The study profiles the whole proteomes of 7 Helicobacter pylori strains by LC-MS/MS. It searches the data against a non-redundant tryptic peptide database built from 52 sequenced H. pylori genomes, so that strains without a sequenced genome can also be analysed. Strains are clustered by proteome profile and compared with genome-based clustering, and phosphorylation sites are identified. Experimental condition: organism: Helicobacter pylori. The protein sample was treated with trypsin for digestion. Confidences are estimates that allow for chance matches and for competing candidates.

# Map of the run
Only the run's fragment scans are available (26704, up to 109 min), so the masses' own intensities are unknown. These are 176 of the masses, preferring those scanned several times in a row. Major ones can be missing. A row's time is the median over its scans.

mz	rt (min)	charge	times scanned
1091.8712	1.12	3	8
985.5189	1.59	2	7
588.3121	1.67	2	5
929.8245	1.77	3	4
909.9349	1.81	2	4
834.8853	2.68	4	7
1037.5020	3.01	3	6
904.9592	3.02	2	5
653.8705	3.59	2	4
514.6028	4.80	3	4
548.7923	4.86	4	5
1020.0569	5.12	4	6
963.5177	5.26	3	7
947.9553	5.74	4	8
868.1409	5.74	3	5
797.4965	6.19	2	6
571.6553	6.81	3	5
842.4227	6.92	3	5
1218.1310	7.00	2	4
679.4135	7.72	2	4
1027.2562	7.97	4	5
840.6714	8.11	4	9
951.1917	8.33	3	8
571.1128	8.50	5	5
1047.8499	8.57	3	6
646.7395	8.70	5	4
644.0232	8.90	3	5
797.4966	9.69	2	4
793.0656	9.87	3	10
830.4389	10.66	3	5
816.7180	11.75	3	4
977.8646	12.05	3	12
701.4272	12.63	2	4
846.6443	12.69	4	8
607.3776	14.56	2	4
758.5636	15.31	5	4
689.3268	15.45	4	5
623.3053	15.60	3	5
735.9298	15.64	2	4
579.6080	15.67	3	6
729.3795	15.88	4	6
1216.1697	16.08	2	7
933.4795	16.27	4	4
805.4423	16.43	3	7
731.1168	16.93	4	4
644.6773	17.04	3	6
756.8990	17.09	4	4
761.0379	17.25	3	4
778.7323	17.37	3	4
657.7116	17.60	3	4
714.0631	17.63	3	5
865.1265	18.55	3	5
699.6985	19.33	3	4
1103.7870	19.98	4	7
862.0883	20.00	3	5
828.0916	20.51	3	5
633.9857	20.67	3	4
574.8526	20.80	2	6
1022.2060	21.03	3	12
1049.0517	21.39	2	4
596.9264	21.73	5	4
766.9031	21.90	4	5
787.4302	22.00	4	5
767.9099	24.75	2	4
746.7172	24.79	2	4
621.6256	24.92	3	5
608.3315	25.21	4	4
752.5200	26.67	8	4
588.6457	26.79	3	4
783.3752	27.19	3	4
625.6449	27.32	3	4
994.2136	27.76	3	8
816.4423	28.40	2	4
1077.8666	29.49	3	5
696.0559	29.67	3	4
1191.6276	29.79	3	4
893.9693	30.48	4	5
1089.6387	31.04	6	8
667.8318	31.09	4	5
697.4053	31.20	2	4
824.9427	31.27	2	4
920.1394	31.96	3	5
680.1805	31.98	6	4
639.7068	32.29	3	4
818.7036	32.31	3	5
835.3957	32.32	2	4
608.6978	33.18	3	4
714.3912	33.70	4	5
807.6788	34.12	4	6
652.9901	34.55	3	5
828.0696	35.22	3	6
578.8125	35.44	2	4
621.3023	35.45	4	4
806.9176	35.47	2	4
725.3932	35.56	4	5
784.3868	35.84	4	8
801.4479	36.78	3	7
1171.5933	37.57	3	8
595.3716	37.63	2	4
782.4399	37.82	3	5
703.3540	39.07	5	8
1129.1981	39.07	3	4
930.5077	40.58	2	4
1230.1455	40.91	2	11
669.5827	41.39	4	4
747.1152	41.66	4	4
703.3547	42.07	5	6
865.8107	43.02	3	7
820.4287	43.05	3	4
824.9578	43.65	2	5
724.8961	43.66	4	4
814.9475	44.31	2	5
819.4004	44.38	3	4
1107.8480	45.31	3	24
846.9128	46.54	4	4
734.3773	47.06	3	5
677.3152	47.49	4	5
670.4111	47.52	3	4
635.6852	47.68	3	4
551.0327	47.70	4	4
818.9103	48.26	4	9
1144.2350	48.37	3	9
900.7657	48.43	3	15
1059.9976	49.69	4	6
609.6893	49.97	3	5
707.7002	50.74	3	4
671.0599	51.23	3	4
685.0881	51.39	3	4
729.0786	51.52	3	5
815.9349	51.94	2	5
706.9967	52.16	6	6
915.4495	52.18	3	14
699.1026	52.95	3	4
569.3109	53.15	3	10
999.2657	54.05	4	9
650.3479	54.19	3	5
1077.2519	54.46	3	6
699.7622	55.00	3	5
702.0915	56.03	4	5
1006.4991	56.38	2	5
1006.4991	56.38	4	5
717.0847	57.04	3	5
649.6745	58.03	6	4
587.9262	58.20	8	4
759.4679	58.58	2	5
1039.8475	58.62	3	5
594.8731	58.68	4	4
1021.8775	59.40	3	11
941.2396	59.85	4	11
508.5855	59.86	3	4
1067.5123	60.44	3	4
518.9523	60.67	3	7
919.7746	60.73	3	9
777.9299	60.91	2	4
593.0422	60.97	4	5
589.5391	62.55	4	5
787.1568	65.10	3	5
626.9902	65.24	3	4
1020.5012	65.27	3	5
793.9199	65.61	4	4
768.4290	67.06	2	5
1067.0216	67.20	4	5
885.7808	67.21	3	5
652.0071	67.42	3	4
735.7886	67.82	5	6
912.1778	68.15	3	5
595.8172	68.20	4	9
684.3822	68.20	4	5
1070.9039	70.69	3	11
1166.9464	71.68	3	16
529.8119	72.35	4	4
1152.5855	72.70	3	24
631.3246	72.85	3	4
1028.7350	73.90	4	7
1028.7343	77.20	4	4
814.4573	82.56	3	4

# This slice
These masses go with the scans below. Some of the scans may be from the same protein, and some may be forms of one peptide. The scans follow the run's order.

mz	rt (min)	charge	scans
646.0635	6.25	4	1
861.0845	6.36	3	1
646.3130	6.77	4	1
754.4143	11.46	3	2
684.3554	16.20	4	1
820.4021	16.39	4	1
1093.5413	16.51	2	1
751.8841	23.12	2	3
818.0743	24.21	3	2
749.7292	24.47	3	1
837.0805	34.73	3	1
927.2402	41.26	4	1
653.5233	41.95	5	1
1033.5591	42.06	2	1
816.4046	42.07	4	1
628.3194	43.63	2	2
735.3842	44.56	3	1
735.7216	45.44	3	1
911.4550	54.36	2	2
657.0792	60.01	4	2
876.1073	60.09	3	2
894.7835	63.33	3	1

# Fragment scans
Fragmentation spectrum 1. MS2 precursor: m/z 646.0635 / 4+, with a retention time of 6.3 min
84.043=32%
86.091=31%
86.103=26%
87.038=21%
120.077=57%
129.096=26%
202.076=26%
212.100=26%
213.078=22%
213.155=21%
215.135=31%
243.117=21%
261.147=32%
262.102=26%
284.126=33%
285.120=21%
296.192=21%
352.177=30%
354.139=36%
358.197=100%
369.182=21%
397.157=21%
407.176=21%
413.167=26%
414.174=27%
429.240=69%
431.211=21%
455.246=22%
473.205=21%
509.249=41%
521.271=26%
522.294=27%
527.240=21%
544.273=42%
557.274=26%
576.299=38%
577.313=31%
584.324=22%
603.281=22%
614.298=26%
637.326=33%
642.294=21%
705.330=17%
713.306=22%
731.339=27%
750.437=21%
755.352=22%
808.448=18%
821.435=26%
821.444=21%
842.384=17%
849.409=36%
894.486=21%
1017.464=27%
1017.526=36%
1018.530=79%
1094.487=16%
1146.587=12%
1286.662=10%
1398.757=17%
Fragment matches: 84.043 = Imm-E-H2O | 120.077 = Imm-F | 202.076 = b2 | 215.135 = y4++ | 261.147 = y2 | 358.197 = y3 | 413.167 = b4-H2O | 414.174 = b4-NH3 | 429.240 = y4 | 509.249 = y10++ | 527.240 = b5-NH3 | 544.273 = b5 | 557.274 = y11-NH3++ | 576.299 = y5 | 614.298 = y12++ | 731.339 = b7-NH3 | 849.409 = y8 | 1017.526 = y10
First choice: SNQTLGFEC[Carbamidomethyl]FLGPLPADSAFAPNK - highly likely, 90%

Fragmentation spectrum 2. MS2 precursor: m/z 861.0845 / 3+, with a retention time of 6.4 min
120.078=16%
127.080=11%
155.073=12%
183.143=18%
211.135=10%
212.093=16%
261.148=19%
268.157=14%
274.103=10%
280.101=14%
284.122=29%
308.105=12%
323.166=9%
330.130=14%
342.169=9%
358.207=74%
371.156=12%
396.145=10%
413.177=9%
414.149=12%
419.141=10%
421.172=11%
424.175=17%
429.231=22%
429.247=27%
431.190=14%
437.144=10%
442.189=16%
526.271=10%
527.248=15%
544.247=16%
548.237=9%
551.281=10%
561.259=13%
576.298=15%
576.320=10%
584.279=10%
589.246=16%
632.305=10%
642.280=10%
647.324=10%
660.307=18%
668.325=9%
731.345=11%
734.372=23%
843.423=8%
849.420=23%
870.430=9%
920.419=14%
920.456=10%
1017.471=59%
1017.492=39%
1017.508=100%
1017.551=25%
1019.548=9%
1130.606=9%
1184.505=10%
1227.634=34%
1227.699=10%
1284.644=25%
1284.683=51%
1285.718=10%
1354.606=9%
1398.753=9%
Same neutral mass as scan 1, in a different charge state and at about the same time. Shared peaks include scan 1's y2, y3, y4, y8 and y10.
Fragment matches: 120.078 = Imm-F | 261.148 = y2 | 274.103 = int ADS | 284.122 = int PAD | 308.105 = int C[Carbamidomethyl]F | 330.130 = b3 | 358.207 = y3 | 371.156 = int PADS | 413.177 = b4-H2O | 414.149 = b4-NH3 | 419.141 = int FEC[Carbamidomethyl]-H2O | 421.172 = int DSAF | 429.247 = y4 | 431.190 = b4 | 437.144 = int FEC[Carbamidomethyl] | 442.189 = int PADSA | 526.271 = b5-H2O | 527.248 = b5-NH3 | 576.320 = y5 | 584.279 = b6-NH3 | 731.345 = b7-NH3 | 734.372 = y7 | 849.420 = y8 | 920.456 = y9 | 1017.508 = y10 | 1130.606 = y11 | 1184.505 = b10 | 1227.634 = y12 | 1284.644 = y13 | 1354.606 = b12
First choice: SNQTLGFEC[Carbamidomethyl]FLGPLPADSAFAPNK - almost certain, 99%

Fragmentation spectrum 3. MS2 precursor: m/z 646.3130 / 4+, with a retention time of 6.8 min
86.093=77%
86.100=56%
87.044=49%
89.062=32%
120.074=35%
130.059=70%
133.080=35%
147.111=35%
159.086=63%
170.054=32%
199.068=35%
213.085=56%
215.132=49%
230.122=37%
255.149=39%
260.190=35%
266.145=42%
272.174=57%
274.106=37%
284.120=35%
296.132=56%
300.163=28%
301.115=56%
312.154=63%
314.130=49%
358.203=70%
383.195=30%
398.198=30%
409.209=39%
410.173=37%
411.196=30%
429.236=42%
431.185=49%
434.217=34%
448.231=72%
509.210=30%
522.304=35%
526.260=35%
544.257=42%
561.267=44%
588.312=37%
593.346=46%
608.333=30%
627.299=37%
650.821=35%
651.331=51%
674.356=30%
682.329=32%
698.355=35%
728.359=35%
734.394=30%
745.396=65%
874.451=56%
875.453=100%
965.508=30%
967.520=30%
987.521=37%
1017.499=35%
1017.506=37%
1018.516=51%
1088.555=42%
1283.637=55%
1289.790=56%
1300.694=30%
Fragment matches: 86.093 = Imm-L/I | 147.111 = y1 | 215.132 = y4++ | 358.203 = y3 | 429.236 = y4 | 431.185 = b4 | 526.260 = b5-H2O | 544.257 = b5 | 734.394 = y7 | 1017.499 = y10 | 1018.516 = y10 M+1
First choice: SNQTLGFEC[Carbamidomethyl]FLGPLPADSAFAPNK selected as M+1 - highly likely, 90%

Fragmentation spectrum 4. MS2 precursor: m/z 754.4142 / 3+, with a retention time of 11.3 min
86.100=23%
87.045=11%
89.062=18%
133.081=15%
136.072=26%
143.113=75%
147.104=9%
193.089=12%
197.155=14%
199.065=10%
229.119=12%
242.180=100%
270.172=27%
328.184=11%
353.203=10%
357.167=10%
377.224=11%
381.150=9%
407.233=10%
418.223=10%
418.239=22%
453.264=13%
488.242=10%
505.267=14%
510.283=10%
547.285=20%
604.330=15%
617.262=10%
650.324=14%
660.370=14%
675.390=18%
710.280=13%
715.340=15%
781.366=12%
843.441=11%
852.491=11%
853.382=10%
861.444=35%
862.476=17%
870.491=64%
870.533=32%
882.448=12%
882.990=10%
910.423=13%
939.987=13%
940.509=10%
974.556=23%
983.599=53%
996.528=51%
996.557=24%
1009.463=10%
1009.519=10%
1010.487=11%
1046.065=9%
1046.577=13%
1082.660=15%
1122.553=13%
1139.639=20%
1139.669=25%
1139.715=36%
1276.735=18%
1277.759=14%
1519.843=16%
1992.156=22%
Fragment matches: 143.113 = a1 | 229.119 = int ID | 242.180 = a2 | 270.172 = b2 | 328.184 = int VID | 381.150 = int GADH | 407.233 = int HGVL | 418.239 = y4 | 453.264 = int PIIE | 510.283 = int PIIEG | 547.285 = y5 | 660.370 = y6 | 870.491 = b8 | 882.448 = y17++ | 939.987 = y18++ | 983.599 = y9 | 996.528 = y19++ | 1046.065 = y20++ | 1046.577 = y20++ M+1 | 1082.660 = y10 | 1122.553 = b10 | 1139.669 = y11 | 1276.735 = y12 | 1277.759 = y12 M+1 | 1519.843 = y15
First choice: [Carbamidomethyl]-IVIDLMGADHGVLPIIEGVSR - more likely than not, 80%

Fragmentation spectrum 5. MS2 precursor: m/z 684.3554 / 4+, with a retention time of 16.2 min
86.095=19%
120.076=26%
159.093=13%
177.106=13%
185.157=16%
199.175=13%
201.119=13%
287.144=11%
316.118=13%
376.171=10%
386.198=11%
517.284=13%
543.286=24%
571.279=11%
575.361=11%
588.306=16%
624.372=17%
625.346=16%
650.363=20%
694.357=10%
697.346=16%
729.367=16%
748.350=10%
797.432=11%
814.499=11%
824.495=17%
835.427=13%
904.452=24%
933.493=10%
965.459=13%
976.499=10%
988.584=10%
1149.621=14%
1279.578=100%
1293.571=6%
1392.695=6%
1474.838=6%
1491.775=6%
Fragment matches: 86.095 = Imm-L/I | 199.175 = a2 | 316.118 = int GEE | 650.363 = y5 | 797.432 = b7-NH3 | 814.499 = b7 | 835.427 = y7 | 1279.578 = y11 | 1392.695 = y12 | 1491.775 = y13
First choice: IILNVNFIGEEVLGEEEANARFEK selected as M+1 - about even, 40% / IILNVNFIGEEVLGEEEAN[Deamidated]ARFEK - about even, 40%
A deamidated peptide is hard to tell from a heavier isotope of the unmodified one.

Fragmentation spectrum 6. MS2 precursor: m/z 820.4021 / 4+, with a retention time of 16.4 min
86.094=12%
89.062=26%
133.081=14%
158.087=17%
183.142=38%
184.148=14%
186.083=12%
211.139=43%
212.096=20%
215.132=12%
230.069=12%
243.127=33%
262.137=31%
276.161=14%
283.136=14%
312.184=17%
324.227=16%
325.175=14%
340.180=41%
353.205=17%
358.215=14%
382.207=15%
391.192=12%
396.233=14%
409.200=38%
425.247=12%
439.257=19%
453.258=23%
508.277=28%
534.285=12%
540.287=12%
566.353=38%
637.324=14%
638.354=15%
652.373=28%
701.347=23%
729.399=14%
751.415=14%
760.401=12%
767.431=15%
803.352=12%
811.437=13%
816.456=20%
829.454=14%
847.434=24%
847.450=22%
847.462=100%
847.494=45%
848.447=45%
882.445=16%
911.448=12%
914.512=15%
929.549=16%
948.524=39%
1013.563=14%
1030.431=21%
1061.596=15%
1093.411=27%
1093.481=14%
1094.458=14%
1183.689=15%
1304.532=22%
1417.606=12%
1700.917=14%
Fragment matches: 86.094 = Imm-L/I | 158.087 = a2 | 186.083 = b2 | 262.137 = y2 | 283.136 = b3 | 324.227 = int PIL | 391.192 = y3-H2O | 396.233 = b4 | 409.200 = y3 | 439.257 = int PLEV | 508.277 = y4 | 566.353 = int PILEL | 637.324 = y5 | 638.354 = b6 | 701.347 = int PLEVFD | 751.415 = b7 | 829.454 = y7-H2O | 847.450 = y7 | 914.512 = b8 | 948.524 = y8 | 1061.596 = y9
First choice: NAPILELYPEM[Oxidation]DGRFEDPNLTPLEVFDK - highly likely, 90%

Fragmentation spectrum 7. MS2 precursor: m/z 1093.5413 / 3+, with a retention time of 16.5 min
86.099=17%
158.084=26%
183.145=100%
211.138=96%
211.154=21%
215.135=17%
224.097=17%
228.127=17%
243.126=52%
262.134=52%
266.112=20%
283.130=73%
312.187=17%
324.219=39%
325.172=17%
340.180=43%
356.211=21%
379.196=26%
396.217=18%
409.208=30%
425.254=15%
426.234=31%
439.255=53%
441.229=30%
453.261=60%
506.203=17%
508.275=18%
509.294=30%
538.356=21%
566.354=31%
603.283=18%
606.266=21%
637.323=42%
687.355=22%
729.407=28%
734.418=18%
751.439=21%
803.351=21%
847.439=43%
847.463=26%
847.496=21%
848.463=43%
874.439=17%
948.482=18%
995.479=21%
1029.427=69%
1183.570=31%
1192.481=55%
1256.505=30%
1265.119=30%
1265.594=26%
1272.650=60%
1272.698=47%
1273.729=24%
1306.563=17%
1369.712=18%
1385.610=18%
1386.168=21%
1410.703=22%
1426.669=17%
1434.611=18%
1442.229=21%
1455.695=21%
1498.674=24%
Same neutral mass as scan 6, in a different charge state and at about the same time. The peaks in common include scan 6's b3, y2, y3, y4, y5 and y7.
Fragment matches: 86.099 = Imm-L/I | 262.134 = y2 | 266.112 = b3-NH3 | 283.130 = b3 | 312.187 = int LTP | 340.180 = int PLE | 356.211 = int ILE | 379.196 = b4-NH3 | 396.217 = b4 | 409.208 = y3 | 426.234 = int PNLT | 439.255 = int PLEV | 441.229 = int TPLE | 508.275 = y4 | 509.294 = b5 | 566.354 = int PILEL | 637.323 = y5 | 729.407 = int PILELY | 734.418 = b7-NH3 | 751.439 = b7 | 847.463 = y7 | 948.482 = y8 | 995.479 = b17-NH3++ | 1265.119 = b22++ | 1272.698 = y11 | 1369.712 = y12-H2O | 1385.610 = y23++ | 1386.168 = b24++ | 1426.669 = b25-H2O++ | 1442.229 = y24++ | 1498.674 = y25++
First choice: NAPILELYPEM[Oxidation]DGRFEDPNLTPLEVFDK - highly likely, 90%

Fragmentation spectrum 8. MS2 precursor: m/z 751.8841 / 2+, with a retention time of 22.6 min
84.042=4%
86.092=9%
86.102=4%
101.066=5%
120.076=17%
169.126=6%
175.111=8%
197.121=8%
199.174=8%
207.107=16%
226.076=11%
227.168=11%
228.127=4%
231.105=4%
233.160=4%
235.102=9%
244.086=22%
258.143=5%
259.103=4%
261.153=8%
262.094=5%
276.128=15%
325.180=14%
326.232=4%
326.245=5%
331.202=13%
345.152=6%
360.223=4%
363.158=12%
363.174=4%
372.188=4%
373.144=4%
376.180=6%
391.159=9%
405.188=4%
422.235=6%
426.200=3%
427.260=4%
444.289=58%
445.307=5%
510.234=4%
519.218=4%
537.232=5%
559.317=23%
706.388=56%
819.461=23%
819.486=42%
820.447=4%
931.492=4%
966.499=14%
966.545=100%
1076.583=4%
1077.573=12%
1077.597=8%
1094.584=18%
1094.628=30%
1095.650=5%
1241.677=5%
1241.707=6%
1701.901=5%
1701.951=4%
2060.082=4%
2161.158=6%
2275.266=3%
Fragment matches: 84.042 = Imm-Q-NH3 | 175.111 = y1 | 233.160 = int FL-CO | 235.102 = int SF | 244.086 = b3-H2O | 261.153 = int FL | 262.094 = b3 | 276.128 = int FQ | 331.202 = y3 | 345.152 = int SFQ-H2O | 363.158 = int SFQ | 376.180 = int LFD | 391.159 = b4-H2O | 427.260 = y4-NH3 | 444.289 = y4 | 510.234 = int SFQF | 519.218 = b5-H2O | 537.232 = b5 | 559.317 = y5 | 706.388 = y6 | 819.461 = y7 | 966.545 = y8 | 1076.583 = y9-H2O | 1077.573 = y9-NH3 | 1094.584 = y9 | 1241.677 = y10
First choice: SSSFQFLFDLGVR - almost certain, 99%

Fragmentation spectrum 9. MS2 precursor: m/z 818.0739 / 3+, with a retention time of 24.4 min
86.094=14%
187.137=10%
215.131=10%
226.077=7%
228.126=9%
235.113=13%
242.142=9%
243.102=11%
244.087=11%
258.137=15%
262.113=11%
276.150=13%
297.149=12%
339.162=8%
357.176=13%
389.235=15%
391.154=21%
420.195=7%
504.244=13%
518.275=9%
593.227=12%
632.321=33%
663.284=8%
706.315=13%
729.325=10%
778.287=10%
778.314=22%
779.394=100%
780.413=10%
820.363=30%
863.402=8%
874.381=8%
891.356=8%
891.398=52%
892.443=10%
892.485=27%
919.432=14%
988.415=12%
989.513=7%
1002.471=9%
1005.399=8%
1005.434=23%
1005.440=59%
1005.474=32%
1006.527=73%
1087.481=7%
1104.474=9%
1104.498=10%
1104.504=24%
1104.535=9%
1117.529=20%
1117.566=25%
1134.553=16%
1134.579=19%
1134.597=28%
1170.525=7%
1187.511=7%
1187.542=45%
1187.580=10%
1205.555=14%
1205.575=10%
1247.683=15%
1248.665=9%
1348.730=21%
Fragment matches: 86.094 = Imm-L/I | 258.137 = y2-H2O | 276.150 = y2 | 339.162 = int NEI-H2O | 357.176 = int NEI | 389.235 = y3 | 420.195 = b4 | 504.244 = int IFNE | 518.275 = y4 | 593.227 = int PHNED | 632.321 = y5 | 663.284 = b6 | 706.315 = int PHNEDL | 778.314 = b7 | 779.394 = y6 | 863.402 = a8 | 874.381 = b8-NH3 | 891.398 = b8 | 892.485 = y7 | 988.415 = b9-NH3 | 989.513 = y8-NH3 | 1005.440 = b9 | 1006.527 = y8 | 1087.481 = b10-NH3 | 1104.504 = b10 | 1117.566 = y9-NH3 | 1134.579 = y9 | 1187.542 = b11-H2O | 1205.555 = b11 | 1247.683 = y10 | 1348.730 = y11
First choice: NAPHNEDLNVTLQNIFNEIEK - almost certain, 99%

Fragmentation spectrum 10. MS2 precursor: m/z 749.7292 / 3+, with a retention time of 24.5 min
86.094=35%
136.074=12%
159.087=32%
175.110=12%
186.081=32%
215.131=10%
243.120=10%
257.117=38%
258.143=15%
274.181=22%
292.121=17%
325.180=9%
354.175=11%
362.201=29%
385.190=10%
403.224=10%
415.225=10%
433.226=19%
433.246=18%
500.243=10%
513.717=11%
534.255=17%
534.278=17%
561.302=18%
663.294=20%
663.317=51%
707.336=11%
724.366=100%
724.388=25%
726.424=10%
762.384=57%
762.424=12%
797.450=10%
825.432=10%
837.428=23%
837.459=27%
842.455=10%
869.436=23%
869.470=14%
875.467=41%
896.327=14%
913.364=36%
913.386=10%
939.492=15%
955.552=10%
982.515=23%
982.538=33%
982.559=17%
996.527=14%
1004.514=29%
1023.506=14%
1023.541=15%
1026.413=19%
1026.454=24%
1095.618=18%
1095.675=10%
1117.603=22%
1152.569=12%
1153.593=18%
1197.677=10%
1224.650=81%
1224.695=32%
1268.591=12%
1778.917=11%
Fragment matches: 86.094 = Imm-L/I | 136.074 = Imm-Y | 186.081 = b2 | 257.117 = b3 | 258.143 = y2-NH3 | 354.175 = y6-NH3++ | 362.201 = y3 | 415.225 = y4-H2O | 433.246 = y4 | 500.243 = int VDRE | 561.302 = y5 | 707.336 = y6-NH3 | 724.366 = y6 | 762.424 = b13++ | 837.459 = y7 | 869.436 = b8 | 939.492 = y15++ | 982.538 = b9 | 1023.541 = y8 | 1095.618 = b10 | 1152.569 = y9 | 1224.650 = b11 | 1778.917 = y14
First choice: ANALVDREIIEWLYQASQK - almost certain, 99%

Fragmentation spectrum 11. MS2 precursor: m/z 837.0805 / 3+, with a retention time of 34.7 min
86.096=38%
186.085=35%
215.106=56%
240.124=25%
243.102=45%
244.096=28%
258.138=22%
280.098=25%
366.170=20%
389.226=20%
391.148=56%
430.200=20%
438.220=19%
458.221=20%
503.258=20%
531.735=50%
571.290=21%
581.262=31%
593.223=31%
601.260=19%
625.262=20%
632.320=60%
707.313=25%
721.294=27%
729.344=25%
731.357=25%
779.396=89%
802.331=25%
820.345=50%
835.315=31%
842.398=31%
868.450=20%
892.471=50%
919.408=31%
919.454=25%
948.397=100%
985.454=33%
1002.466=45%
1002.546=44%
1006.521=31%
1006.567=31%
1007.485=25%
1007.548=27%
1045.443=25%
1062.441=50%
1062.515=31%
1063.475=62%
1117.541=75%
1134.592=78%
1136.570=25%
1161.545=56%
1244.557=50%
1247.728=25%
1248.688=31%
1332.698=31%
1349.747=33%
Fragment matches: 86.096 = Imm-L/I | 186.085 = b2 | 243.102 = int QN | 258.138 = y2-H2O | 389.226 = y3 | 438.220 = y7-NH3++ | 503.258 = int QNIF | 531.735 = b9++ | 581.262 = b10++ | 632.320 = y5 | 779.396 = y6 | 835.315 = b7 | 892.471 = y7 | 948.397 = b8 | 1006.521 = y8 | 1045.443 = b9-NH3 | 1062.441 = b9 | 1117.541 = b19++ | 1134.592 = y9 | 1161.545 = b10 | 1244.557 = b11-H2O
First choice: NAPH[Carbamidomethyl]NEDLNVTLQNIFNEIEK - about even, 40% / NAPHNE[Carbamidomethyl]DLNVTLQNIFNEIEK - less likely, 10% / NAPHNED[Carbamidomethyl]LNVTLQNIFNEIEK - less likely, 10%
Too few site-determining ions to place the modification firmly.

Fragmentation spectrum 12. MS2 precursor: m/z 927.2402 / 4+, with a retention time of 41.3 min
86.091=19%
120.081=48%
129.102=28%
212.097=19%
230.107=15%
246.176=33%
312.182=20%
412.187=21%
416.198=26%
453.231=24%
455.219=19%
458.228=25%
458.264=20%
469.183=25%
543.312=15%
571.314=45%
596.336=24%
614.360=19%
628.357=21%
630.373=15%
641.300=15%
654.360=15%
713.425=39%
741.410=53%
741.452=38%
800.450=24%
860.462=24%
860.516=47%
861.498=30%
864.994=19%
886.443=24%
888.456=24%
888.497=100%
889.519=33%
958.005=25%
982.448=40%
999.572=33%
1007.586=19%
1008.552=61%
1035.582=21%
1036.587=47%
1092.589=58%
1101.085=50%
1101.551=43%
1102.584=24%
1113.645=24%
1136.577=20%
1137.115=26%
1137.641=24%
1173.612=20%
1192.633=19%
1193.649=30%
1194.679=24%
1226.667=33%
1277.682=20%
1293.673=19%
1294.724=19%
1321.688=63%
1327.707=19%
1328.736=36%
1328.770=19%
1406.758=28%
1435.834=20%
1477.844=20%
Fragment matches: 120.081 = Imm-F | 129.102 = y1-H2O | 246.176 = y2 | 416.198 = int QTW | 458.264 = y4 | 596.336 = y5-H2O | 614.360 = y5 | 641.300 = b6-NH3 | 864.994 = y16++ | 886.443 = y8 | 958.005 = y17++ | 999.572 = y9 | 1008.552 = y18++ | 1092.589 = y20-NH3++ | 1101.085 = y20++ | 1136.577 = y21++ | 1193.649 = b11 | 1226.667 = y11 | 1321.688 = b12 | 1327.707 = y12
First choice: ERTTIGLFFGAQIAGQTWSTNVTNLLSGQRPDVK - highly likely, 90%

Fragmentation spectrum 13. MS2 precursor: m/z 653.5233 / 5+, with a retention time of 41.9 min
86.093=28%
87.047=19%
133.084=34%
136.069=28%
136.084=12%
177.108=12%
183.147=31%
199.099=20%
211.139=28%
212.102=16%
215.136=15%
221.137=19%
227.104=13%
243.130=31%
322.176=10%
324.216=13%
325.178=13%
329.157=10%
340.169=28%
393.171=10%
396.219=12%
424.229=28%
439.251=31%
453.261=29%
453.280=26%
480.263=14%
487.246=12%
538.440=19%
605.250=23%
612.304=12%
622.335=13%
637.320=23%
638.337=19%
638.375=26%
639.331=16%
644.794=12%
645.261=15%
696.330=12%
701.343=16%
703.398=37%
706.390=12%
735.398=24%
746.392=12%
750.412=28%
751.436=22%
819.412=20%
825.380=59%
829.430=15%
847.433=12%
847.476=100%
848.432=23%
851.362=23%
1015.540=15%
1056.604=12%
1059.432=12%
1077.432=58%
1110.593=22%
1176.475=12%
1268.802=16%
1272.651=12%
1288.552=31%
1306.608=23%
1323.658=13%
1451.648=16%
Fragment matches: 396.219 = b4 | 424.229 = y7++ | 637.320 = y5 | 638.337 = b6 | 639.331 = b6 M+1 | 750.412 = y6 | 751.436 = b7 | 829.430 = y7-H2O | 847.476 = y7 | 1272.651 = y11
First choice: NAPILELYPEMDGRFEDPNLTPLEVFDK selected as M+1 - more likely than not, 65% / NAPILELYPEMDGRFEDPN[Deamidated]LTPLEVFDK - less likely, 10%
A deamidated peptide is hard to tell from a heavier isotope of the unmodified one.

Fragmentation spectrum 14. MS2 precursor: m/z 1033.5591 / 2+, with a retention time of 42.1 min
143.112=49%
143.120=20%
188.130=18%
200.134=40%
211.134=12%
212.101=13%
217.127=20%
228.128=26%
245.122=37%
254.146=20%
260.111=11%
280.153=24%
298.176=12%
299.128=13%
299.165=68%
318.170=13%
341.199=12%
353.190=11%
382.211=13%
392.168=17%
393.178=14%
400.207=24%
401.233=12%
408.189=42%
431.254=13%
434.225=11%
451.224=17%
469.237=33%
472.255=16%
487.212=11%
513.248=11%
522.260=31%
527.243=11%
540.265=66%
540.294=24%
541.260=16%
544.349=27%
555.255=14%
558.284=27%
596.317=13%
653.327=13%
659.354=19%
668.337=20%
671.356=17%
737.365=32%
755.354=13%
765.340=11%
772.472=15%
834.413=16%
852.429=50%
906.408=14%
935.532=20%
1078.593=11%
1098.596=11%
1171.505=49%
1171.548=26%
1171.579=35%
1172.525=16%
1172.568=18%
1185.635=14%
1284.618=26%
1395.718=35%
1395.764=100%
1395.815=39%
Fragment matches: 143.120 = a1 | 298.176 = int PLS | 299.165 = b2 | 318.170 = y3 | 382.211 = b3-H2O | 400.207 = b3 | 431.254 = y4 | 469.237 = b4-H2O | 527.243 = int LSYY | 540.265 = b5-H2O | 541.260 = b5-NH3 | 544.349 = y5 | 558.284 = b5 | 659.354 = y6 | 671.356 = b6 | 772.472 = y7 | 935.532 = y8 | 1098.596 = y9 | 1185.635 = y10 | 1395.764 = y12
First choice: [Carbamidomethyl]-LQTSAIPLSYYLDILGNK - more likely than not, 75%

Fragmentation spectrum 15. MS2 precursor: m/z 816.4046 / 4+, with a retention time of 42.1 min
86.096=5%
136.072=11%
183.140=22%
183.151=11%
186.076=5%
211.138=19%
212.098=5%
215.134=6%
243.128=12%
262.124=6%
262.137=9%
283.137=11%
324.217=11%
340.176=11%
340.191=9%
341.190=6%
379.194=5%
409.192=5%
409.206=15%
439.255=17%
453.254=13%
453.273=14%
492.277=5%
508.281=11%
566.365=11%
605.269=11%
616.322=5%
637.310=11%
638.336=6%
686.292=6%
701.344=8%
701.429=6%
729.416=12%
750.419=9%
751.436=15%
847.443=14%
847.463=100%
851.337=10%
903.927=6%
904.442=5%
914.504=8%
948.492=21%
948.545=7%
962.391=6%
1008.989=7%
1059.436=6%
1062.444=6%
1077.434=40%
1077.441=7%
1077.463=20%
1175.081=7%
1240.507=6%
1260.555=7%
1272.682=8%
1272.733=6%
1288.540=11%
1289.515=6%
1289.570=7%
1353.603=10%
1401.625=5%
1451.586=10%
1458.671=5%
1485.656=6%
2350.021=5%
Compared with scan 6, the neutral mass is about 15.99 Da lighter. Recurring here: scan 6's b3, b8, y2, y3, y4, y5 and y7.
Fragment matches: 86.096 = Imm-L/I | 262.137 = y2 | 283.137 = b3 | 340.191 = int PLE | 379.194 = b4-NH3 | 409.206 = y3 | 439.255 = int PLEV | 453.273 = int PILE | 492.277 = b5-NH3 | 508.281 = y4 | 637.310 = y5 | 638.336 = b6 | 686.292 = int PEMDGR | 701.344 = int PLEVFD | 729.416 = int PILELY | 750.419 = y6 | 751.436 = b7 | 847.463 = y7 | 914.504 = b8 | 948.492 = y8 | 1175.081 = y20++ | 1272.682 = y11
First choice: NAPILELYPEMDGRFEDPNLTPLEVFDK - highly likely, 90%

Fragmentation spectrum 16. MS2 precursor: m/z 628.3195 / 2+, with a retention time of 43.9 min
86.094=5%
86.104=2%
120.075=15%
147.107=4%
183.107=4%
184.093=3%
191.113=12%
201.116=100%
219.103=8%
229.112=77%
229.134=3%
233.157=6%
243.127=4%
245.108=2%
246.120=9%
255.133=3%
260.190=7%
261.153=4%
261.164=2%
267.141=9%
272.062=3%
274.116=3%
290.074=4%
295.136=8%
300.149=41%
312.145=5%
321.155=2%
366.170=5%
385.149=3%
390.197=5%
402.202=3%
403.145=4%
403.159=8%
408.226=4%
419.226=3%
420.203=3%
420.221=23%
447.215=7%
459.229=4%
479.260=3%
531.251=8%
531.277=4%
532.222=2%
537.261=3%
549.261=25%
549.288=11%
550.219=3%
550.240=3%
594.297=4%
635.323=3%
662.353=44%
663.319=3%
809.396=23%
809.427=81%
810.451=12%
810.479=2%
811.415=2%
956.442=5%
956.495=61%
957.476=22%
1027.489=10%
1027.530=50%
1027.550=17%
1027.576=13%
Fragment matches: 86.094 = Imm-L/I | 147.107 = y1 | 201.116 = a2 | 229.112 = b2 | 233.157 = int FL-CO | 243.127 = int LE | 246.120 = int C[Carbamidomethyl]L-CO | 260.190 = y2 | 261.153 = int FL | 267.141 = int FF-CO | 272.062 = int EC[Carbamidomethyl]-H2O | 274.116 = int C[Carbamidomethyl]L | 290.074 = int EC[Carbamidomethyl] | 295.136 = int FF | 300.149 = b3 | 366.170 = int AFF | 385.149 = int LEC[Carbamidomethyl]-H2O | 390.197 = int FLE | 403.159 = int LEC[Carbamidomethyl] | 408.226 = int FFL | 419.226 = a4 | 420.221 = y3 | 447.215 = b4 | 479.260 = int LAFF | 531.251 = y4-H2O | 532.222 = y4-NH3 | 537.261 = int FFLE | 549.261 = y4 | 550.219 = int FLEC[Carbamidomethyl] | 594.297 = b5 | 662.353 = y5 | 809.427 = y6 | 956.495 = y7 | 1027.530 = y8
First choice: DLAFFLEC[Carbamidomethyl]LK - almost certain, 99%

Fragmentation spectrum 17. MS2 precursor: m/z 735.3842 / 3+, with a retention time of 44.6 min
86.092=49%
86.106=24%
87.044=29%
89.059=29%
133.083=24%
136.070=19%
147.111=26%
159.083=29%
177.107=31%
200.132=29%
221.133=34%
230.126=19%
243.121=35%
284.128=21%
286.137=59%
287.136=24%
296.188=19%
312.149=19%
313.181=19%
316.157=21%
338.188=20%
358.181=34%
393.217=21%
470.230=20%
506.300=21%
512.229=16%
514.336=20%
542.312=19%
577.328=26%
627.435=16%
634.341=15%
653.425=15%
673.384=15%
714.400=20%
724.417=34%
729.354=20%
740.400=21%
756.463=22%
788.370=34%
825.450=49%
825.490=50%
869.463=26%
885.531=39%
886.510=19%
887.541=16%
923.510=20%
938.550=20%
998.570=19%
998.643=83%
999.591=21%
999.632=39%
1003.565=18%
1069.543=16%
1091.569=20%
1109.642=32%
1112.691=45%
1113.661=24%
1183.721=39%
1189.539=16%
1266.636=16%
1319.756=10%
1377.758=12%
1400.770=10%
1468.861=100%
Fragment matches: 312.149 = b6-H2O++ | 316.157 = b3 | 393.217 = y3 | 506.300 = y4 | 577.328 = y5 | 724.417 = y6 | 788.370 = b7 | 825.450 = y7 | 938.550 = y8 | 1091.569 = y10-H2O | 1109.642 = y10 | 1266.636 = b12 | 1319.756 = y12
First choice: LDSSHTFPPLGNLTFALFAR - almost certain, 99%

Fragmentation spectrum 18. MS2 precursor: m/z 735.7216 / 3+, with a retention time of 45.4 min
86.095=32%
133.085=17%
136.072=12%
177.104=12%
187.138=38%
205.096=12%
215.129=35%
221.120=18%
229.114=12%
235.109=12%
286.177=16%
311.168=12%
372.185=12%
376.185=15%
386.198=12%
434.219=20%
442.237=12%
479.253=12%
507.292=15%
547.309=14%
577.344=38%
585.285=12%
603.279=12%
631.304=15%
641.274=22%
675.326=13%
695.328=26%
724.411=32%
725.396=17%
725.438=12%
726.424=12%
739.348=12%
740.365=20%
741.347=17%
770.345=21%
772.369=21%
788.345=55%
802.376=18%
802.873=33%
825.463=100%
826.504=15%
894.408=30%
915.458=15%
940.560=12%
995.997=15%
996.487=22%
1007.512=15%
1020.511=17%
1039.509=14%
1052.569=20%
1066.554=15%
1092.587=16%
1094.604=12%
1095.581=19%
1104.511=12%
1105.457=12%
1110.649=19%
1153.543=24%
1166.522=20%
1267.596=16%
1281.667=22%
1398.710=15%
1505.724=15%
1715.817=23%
Fragment matches: 86.095 = Imm-L/I | 229.114 = b2 | 376.185 = y3-NH3 | 386.198 = int GNLT | 434.219 = b8-H2O++ | 479.253 = int PPLGN | 577.344 = y5 | 641.274 = b6 | 724.411 = y6 | 770.345 = b7-H2O | 788.345 = b7 | 825.463 = y7 | 1052.569 = y9 | 1092.587 = y10-NH3 | 1095.581 = b10
First choice: LDSSHTFPPLGNLTFALFAR selected as M+1 - more likely than not, 80% / LDSSHTFPPLGN[Deamidated]LTFALFAR - less likely, 5%
A deamidated peptide is hard to tell from a heavier isotope of the unmodified one.

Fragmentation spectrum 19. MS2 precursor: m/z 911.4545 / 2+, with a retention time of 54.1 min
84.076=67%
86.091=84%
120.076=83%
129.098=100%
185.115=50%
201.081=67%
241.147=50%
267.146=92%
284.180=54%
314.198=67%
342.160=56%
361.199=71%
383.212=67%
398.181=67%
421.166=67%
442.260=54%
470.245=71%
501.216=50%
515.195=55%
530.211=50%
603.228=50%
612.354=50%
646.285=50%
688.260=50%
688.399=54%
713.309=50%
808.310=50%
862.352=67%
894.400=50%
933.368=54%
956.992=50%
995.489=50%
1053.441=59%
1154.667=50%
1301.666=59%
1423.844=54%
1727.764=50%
Fragment matches: no ion series assigned
First choice: unassigned

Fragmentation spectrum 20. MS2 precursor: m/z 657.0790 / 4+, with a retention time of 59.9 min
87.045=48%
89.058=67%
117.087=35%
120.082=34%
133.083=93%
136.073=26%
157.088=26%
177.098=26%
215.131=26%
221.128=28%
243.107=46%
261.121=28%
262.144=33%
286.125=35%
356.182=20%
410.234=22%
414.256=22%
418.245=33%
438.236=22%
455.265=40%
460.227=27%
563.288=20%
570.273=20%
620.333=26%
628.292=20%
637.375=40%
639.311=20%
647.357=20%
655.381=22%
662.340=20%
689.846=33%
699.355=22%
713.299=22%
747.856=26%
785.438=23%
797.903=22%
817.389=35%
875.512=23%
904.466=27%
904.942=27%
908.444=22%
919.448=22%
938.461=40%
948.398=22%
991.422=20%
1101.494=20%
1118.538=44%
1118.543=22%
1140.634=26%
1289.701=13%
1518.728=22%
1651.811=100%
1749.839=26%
Fragment matches: 120.082 = Imm-F | 243.107 = int GAN | 262.144 = y2 | 418.245 = y3 | 438.236 = b5-NH3 | 455.265 = b5 | 460.227 = y10+++ | 637.375 = b7-H2O | 655.381 = b7 | 689.846 = y10++ | 797.903 = y12++ | 817.389 = y13-H2O++ | 904.466 = y15++ | 938.461 = y7-NH3 | 1101.494 = y8-NH3 | 1118.538 = y8 | 1651.811 = y13
First choice: VGANLVTYGVGTDFLYNFFERSR - highly likely, 90%

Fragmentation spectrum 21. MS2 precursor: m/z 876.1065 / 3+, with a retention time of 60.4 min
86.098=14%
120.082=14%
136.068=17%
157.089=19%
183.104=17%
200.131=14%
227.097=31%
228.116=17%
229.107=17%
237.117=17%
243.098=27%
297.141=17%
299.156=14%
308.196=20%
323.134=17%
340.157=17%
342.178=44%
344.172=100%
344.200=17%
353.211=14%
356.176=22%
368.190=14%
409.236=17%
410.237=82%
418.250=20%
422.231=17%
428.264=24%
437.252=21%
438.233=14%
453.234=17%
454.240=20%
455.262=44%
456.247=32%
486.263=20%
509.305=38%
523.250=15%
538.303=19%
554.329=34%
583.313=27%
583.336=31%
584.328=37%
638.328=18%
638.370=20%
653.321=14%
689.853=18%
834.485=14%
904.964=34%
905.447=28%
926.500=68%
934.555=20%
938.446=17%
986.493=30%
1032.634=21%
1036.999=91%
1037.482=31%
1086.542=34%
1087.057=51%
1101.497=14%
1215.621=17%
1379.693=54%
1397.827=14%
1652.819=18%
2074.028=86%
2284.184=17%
Fragment matches: 86.098 = Imm-L/I | 120.082 = Imm-F | 342.178 = b4 | 418.250 = y3 | 437.252 = b5-H2O | 438.233 = b5-NH3 | 455.262 = b5 | 554.329 = b6 | 638.370 = b7-NH3 | 904.964 = y15++ | 938.446 = y7-H2O | 986.493 = y16++ | 1036.999 = y17++ | 1086.542 = y18++ | 1087.057 = y18++ M+1 | 1101.497 = y8-H2O | 1215.621 = y9-NH3 | 1379.693 = y10 | 1652.819 = y13
First choice: VGANLVTYGVGTDFLYN[Deamidated]FFERSR - less likely, 30%

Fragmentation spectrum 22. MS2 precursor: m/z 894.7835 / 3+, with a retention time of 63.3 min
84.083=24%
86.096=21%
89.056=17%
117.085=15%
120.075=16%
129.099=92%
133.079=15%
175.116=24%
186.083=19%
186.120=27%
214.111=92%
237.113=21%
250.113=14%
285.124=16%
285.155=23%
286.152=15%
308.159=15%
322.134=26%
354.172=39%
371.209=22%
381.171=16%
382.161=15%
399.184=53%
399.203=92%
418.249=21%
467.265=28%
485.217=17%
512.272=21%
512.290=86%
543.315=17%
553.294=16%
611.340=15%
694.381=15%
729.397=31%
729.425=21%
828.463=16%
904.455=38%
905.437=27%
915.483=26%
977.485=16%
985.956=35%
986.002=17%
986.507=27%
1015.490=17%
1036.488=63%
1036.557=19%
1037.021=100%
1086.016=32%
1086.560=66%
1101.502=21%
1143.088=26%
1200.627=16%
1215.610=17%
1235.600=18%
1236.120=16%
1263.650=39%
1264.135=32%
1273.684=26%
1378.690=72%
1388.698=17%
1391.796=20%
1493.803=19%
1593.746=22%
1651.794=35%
Compared with scan 20, the neutral mass is about 57.04 Da heavier. The peaks in common include that scan's y3, y13 and y15++.
Fragment matches: 86.096 = Imm-L/I | 129.099 = a1 | 175.116 = y1 | 186.083 = int AN | 186.120 = a2 | 214.111 = b2 | 285.155 = b3 | 286.152 = int ER | 322.134 = int TYG | 371.209 = a4 | 382.161 = b4-NH3 | 399.203 = b4 | 418.249 = y3 | 512.290 = b5 | 611.340 = b6 | 694.381 = y5 | 904.455 = y15++ | 915.483 = b9-NH3 | 977.485 = y16-NH3++ | 985.956 = y16++ | 1036.488 = y17++ | 1086.016 = y18++ | 1101.502 = y8-NH3 | 1263.650 = y22++ | 1264.135 = y22++ M+1 | 1378.690 = y10 | 1651.794 = y13
First choice: [Carbamidomethyl]-VGANLVTYGVGTDFLYNFFERSR - highly likely, 90%

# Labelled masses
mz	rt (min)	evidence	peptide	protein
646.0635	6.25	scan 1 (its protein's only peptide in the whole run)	SNQTLGFEC[Carbamidomethyl]FLGPLPADSAFAPNK	pdxA (rests on one peptide)
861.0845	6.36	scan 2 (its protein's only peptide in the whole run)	SNQTLGFEC[Carbamidomethyl]FLGPLPADSAFAPNK	pdxA (rests on one peptide)
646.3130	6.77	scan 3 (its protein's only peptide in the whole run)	SNQTLGFEC[Carbamidomethyl]FLGPLPADSAFAPNK selected as M+1	pdxA (rests on one peptide)
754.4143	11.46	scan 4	[Carbamidomethyl]-IVIDLMGADHGVLPIIEGVSR (uncertain)	a variant or close relative of plsX, if the peptide is right
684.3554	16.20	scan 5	IILNVNFIGEEVLGEEEANARFEK selected as M+1 (only a guess)	L-glutamate gamma-semialdehyde dehydrogenase (A0A6F8ESG6), if the peptide is right
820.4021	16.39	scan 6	NAPILELYPEM[Oxidation]DGRFEDPNLTPLEVFDK	L-glutamate gamma-semialdehyde dehydrogenase (A0A6F8ESG6)
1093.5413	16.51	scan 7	NAPILELYPEM[Oxidation]DGRFEDPNLTPLEVFDK	L-glutamate gamma-semialdehyde dehydrogenase (A0A6F8ESG6)
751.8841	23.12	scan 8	SSSFQFLFDLGVR	a variant or close relative of hopF
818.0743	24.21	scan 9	NAPHNEDLNVTLQNIFNEIEK	a variant or close relative of site-specific DNA-methyltransferase (adenine-specific) (A0AAC8N3D4)
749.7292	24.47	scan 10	ANALVDREIIEWLYQASQK	a variant or close relative of ppk
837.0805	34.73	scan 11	NAPH[Carbamidomethyl]NEDLNVTLQNIFNEIEK (only a guess)	a variant or close relative of site-specific DNA-methyltransferase (adenine-specific) (A0AAC8N3D4), if the peptide is right
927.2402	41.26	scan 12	ERTTIGLFFGAQIAGQTWSTNVTNLLSGQRPDVK	a variant or close relative of hopF
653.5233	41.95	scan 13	NAPILELYPEMDGRFEDPNLTPLEVFDK selected as M+1 (uncertain)	L-glutamate gamma-semialdehyde dehydrogenase (A0A6F8ESG6), if the peptide is right
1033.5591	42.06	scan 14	[Carbamidomethyl]-LQTSAIPLSYYLDILGNK (uncertain)	hopF, if the peptide is right
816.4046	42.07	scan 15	NAPILELYPEMDGRFEDPNLTPLEVFDK	L-glutamate gamma-semialdehyde dehydrogenase (A0A6F8ESG6)
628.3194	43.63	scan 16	DLAFFLEC[Carbamidomethyl]LK	a variant or close relative of L-glutamate gamma-semialdehyde dehydrogenase (A0A6F8ESG6)
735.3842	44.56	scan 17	LDSSHTFPPLGNLTFALFAR	a variant or close relative of ppk
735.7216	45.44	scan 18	LDSSHTFPPLGNLTFALFAR selected as M+1 (uncertain)	a variant or close relative of ppk
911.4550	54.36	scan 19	unknown	-
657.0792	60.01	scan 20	VGANLVTYGVGTDFLYNFFERSR	hopF
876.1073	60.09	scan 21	VGANLVTYGVGTDFLYN[Deamidated]FFERSR (only a guess)	hopF, if the peptide is right
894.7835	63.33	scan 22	[Carbamidomethyl]-VGANLVTYGVGTDFLYNFFERSR	hopF

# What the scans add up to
- Scans 6, 7, 15 and 16: 2 peptides of L-glutamate gamma-semialdehyde dehydrogenase (A0A6F8ESG6) or of its close relatives. Scans 5 and 13 may belong here too.
- Scans 8, 12, 20 and 22: 3 peptides of Hop family outer membrane protein HopF (hopF, A0A7K1NYD2) or of its close relatives. Scans 14 and 21 may belong here too.
- Scans 10, 17 and 18: 2 peptides of Polyphosphate kinase (ppk, O25654) or of its close relatives.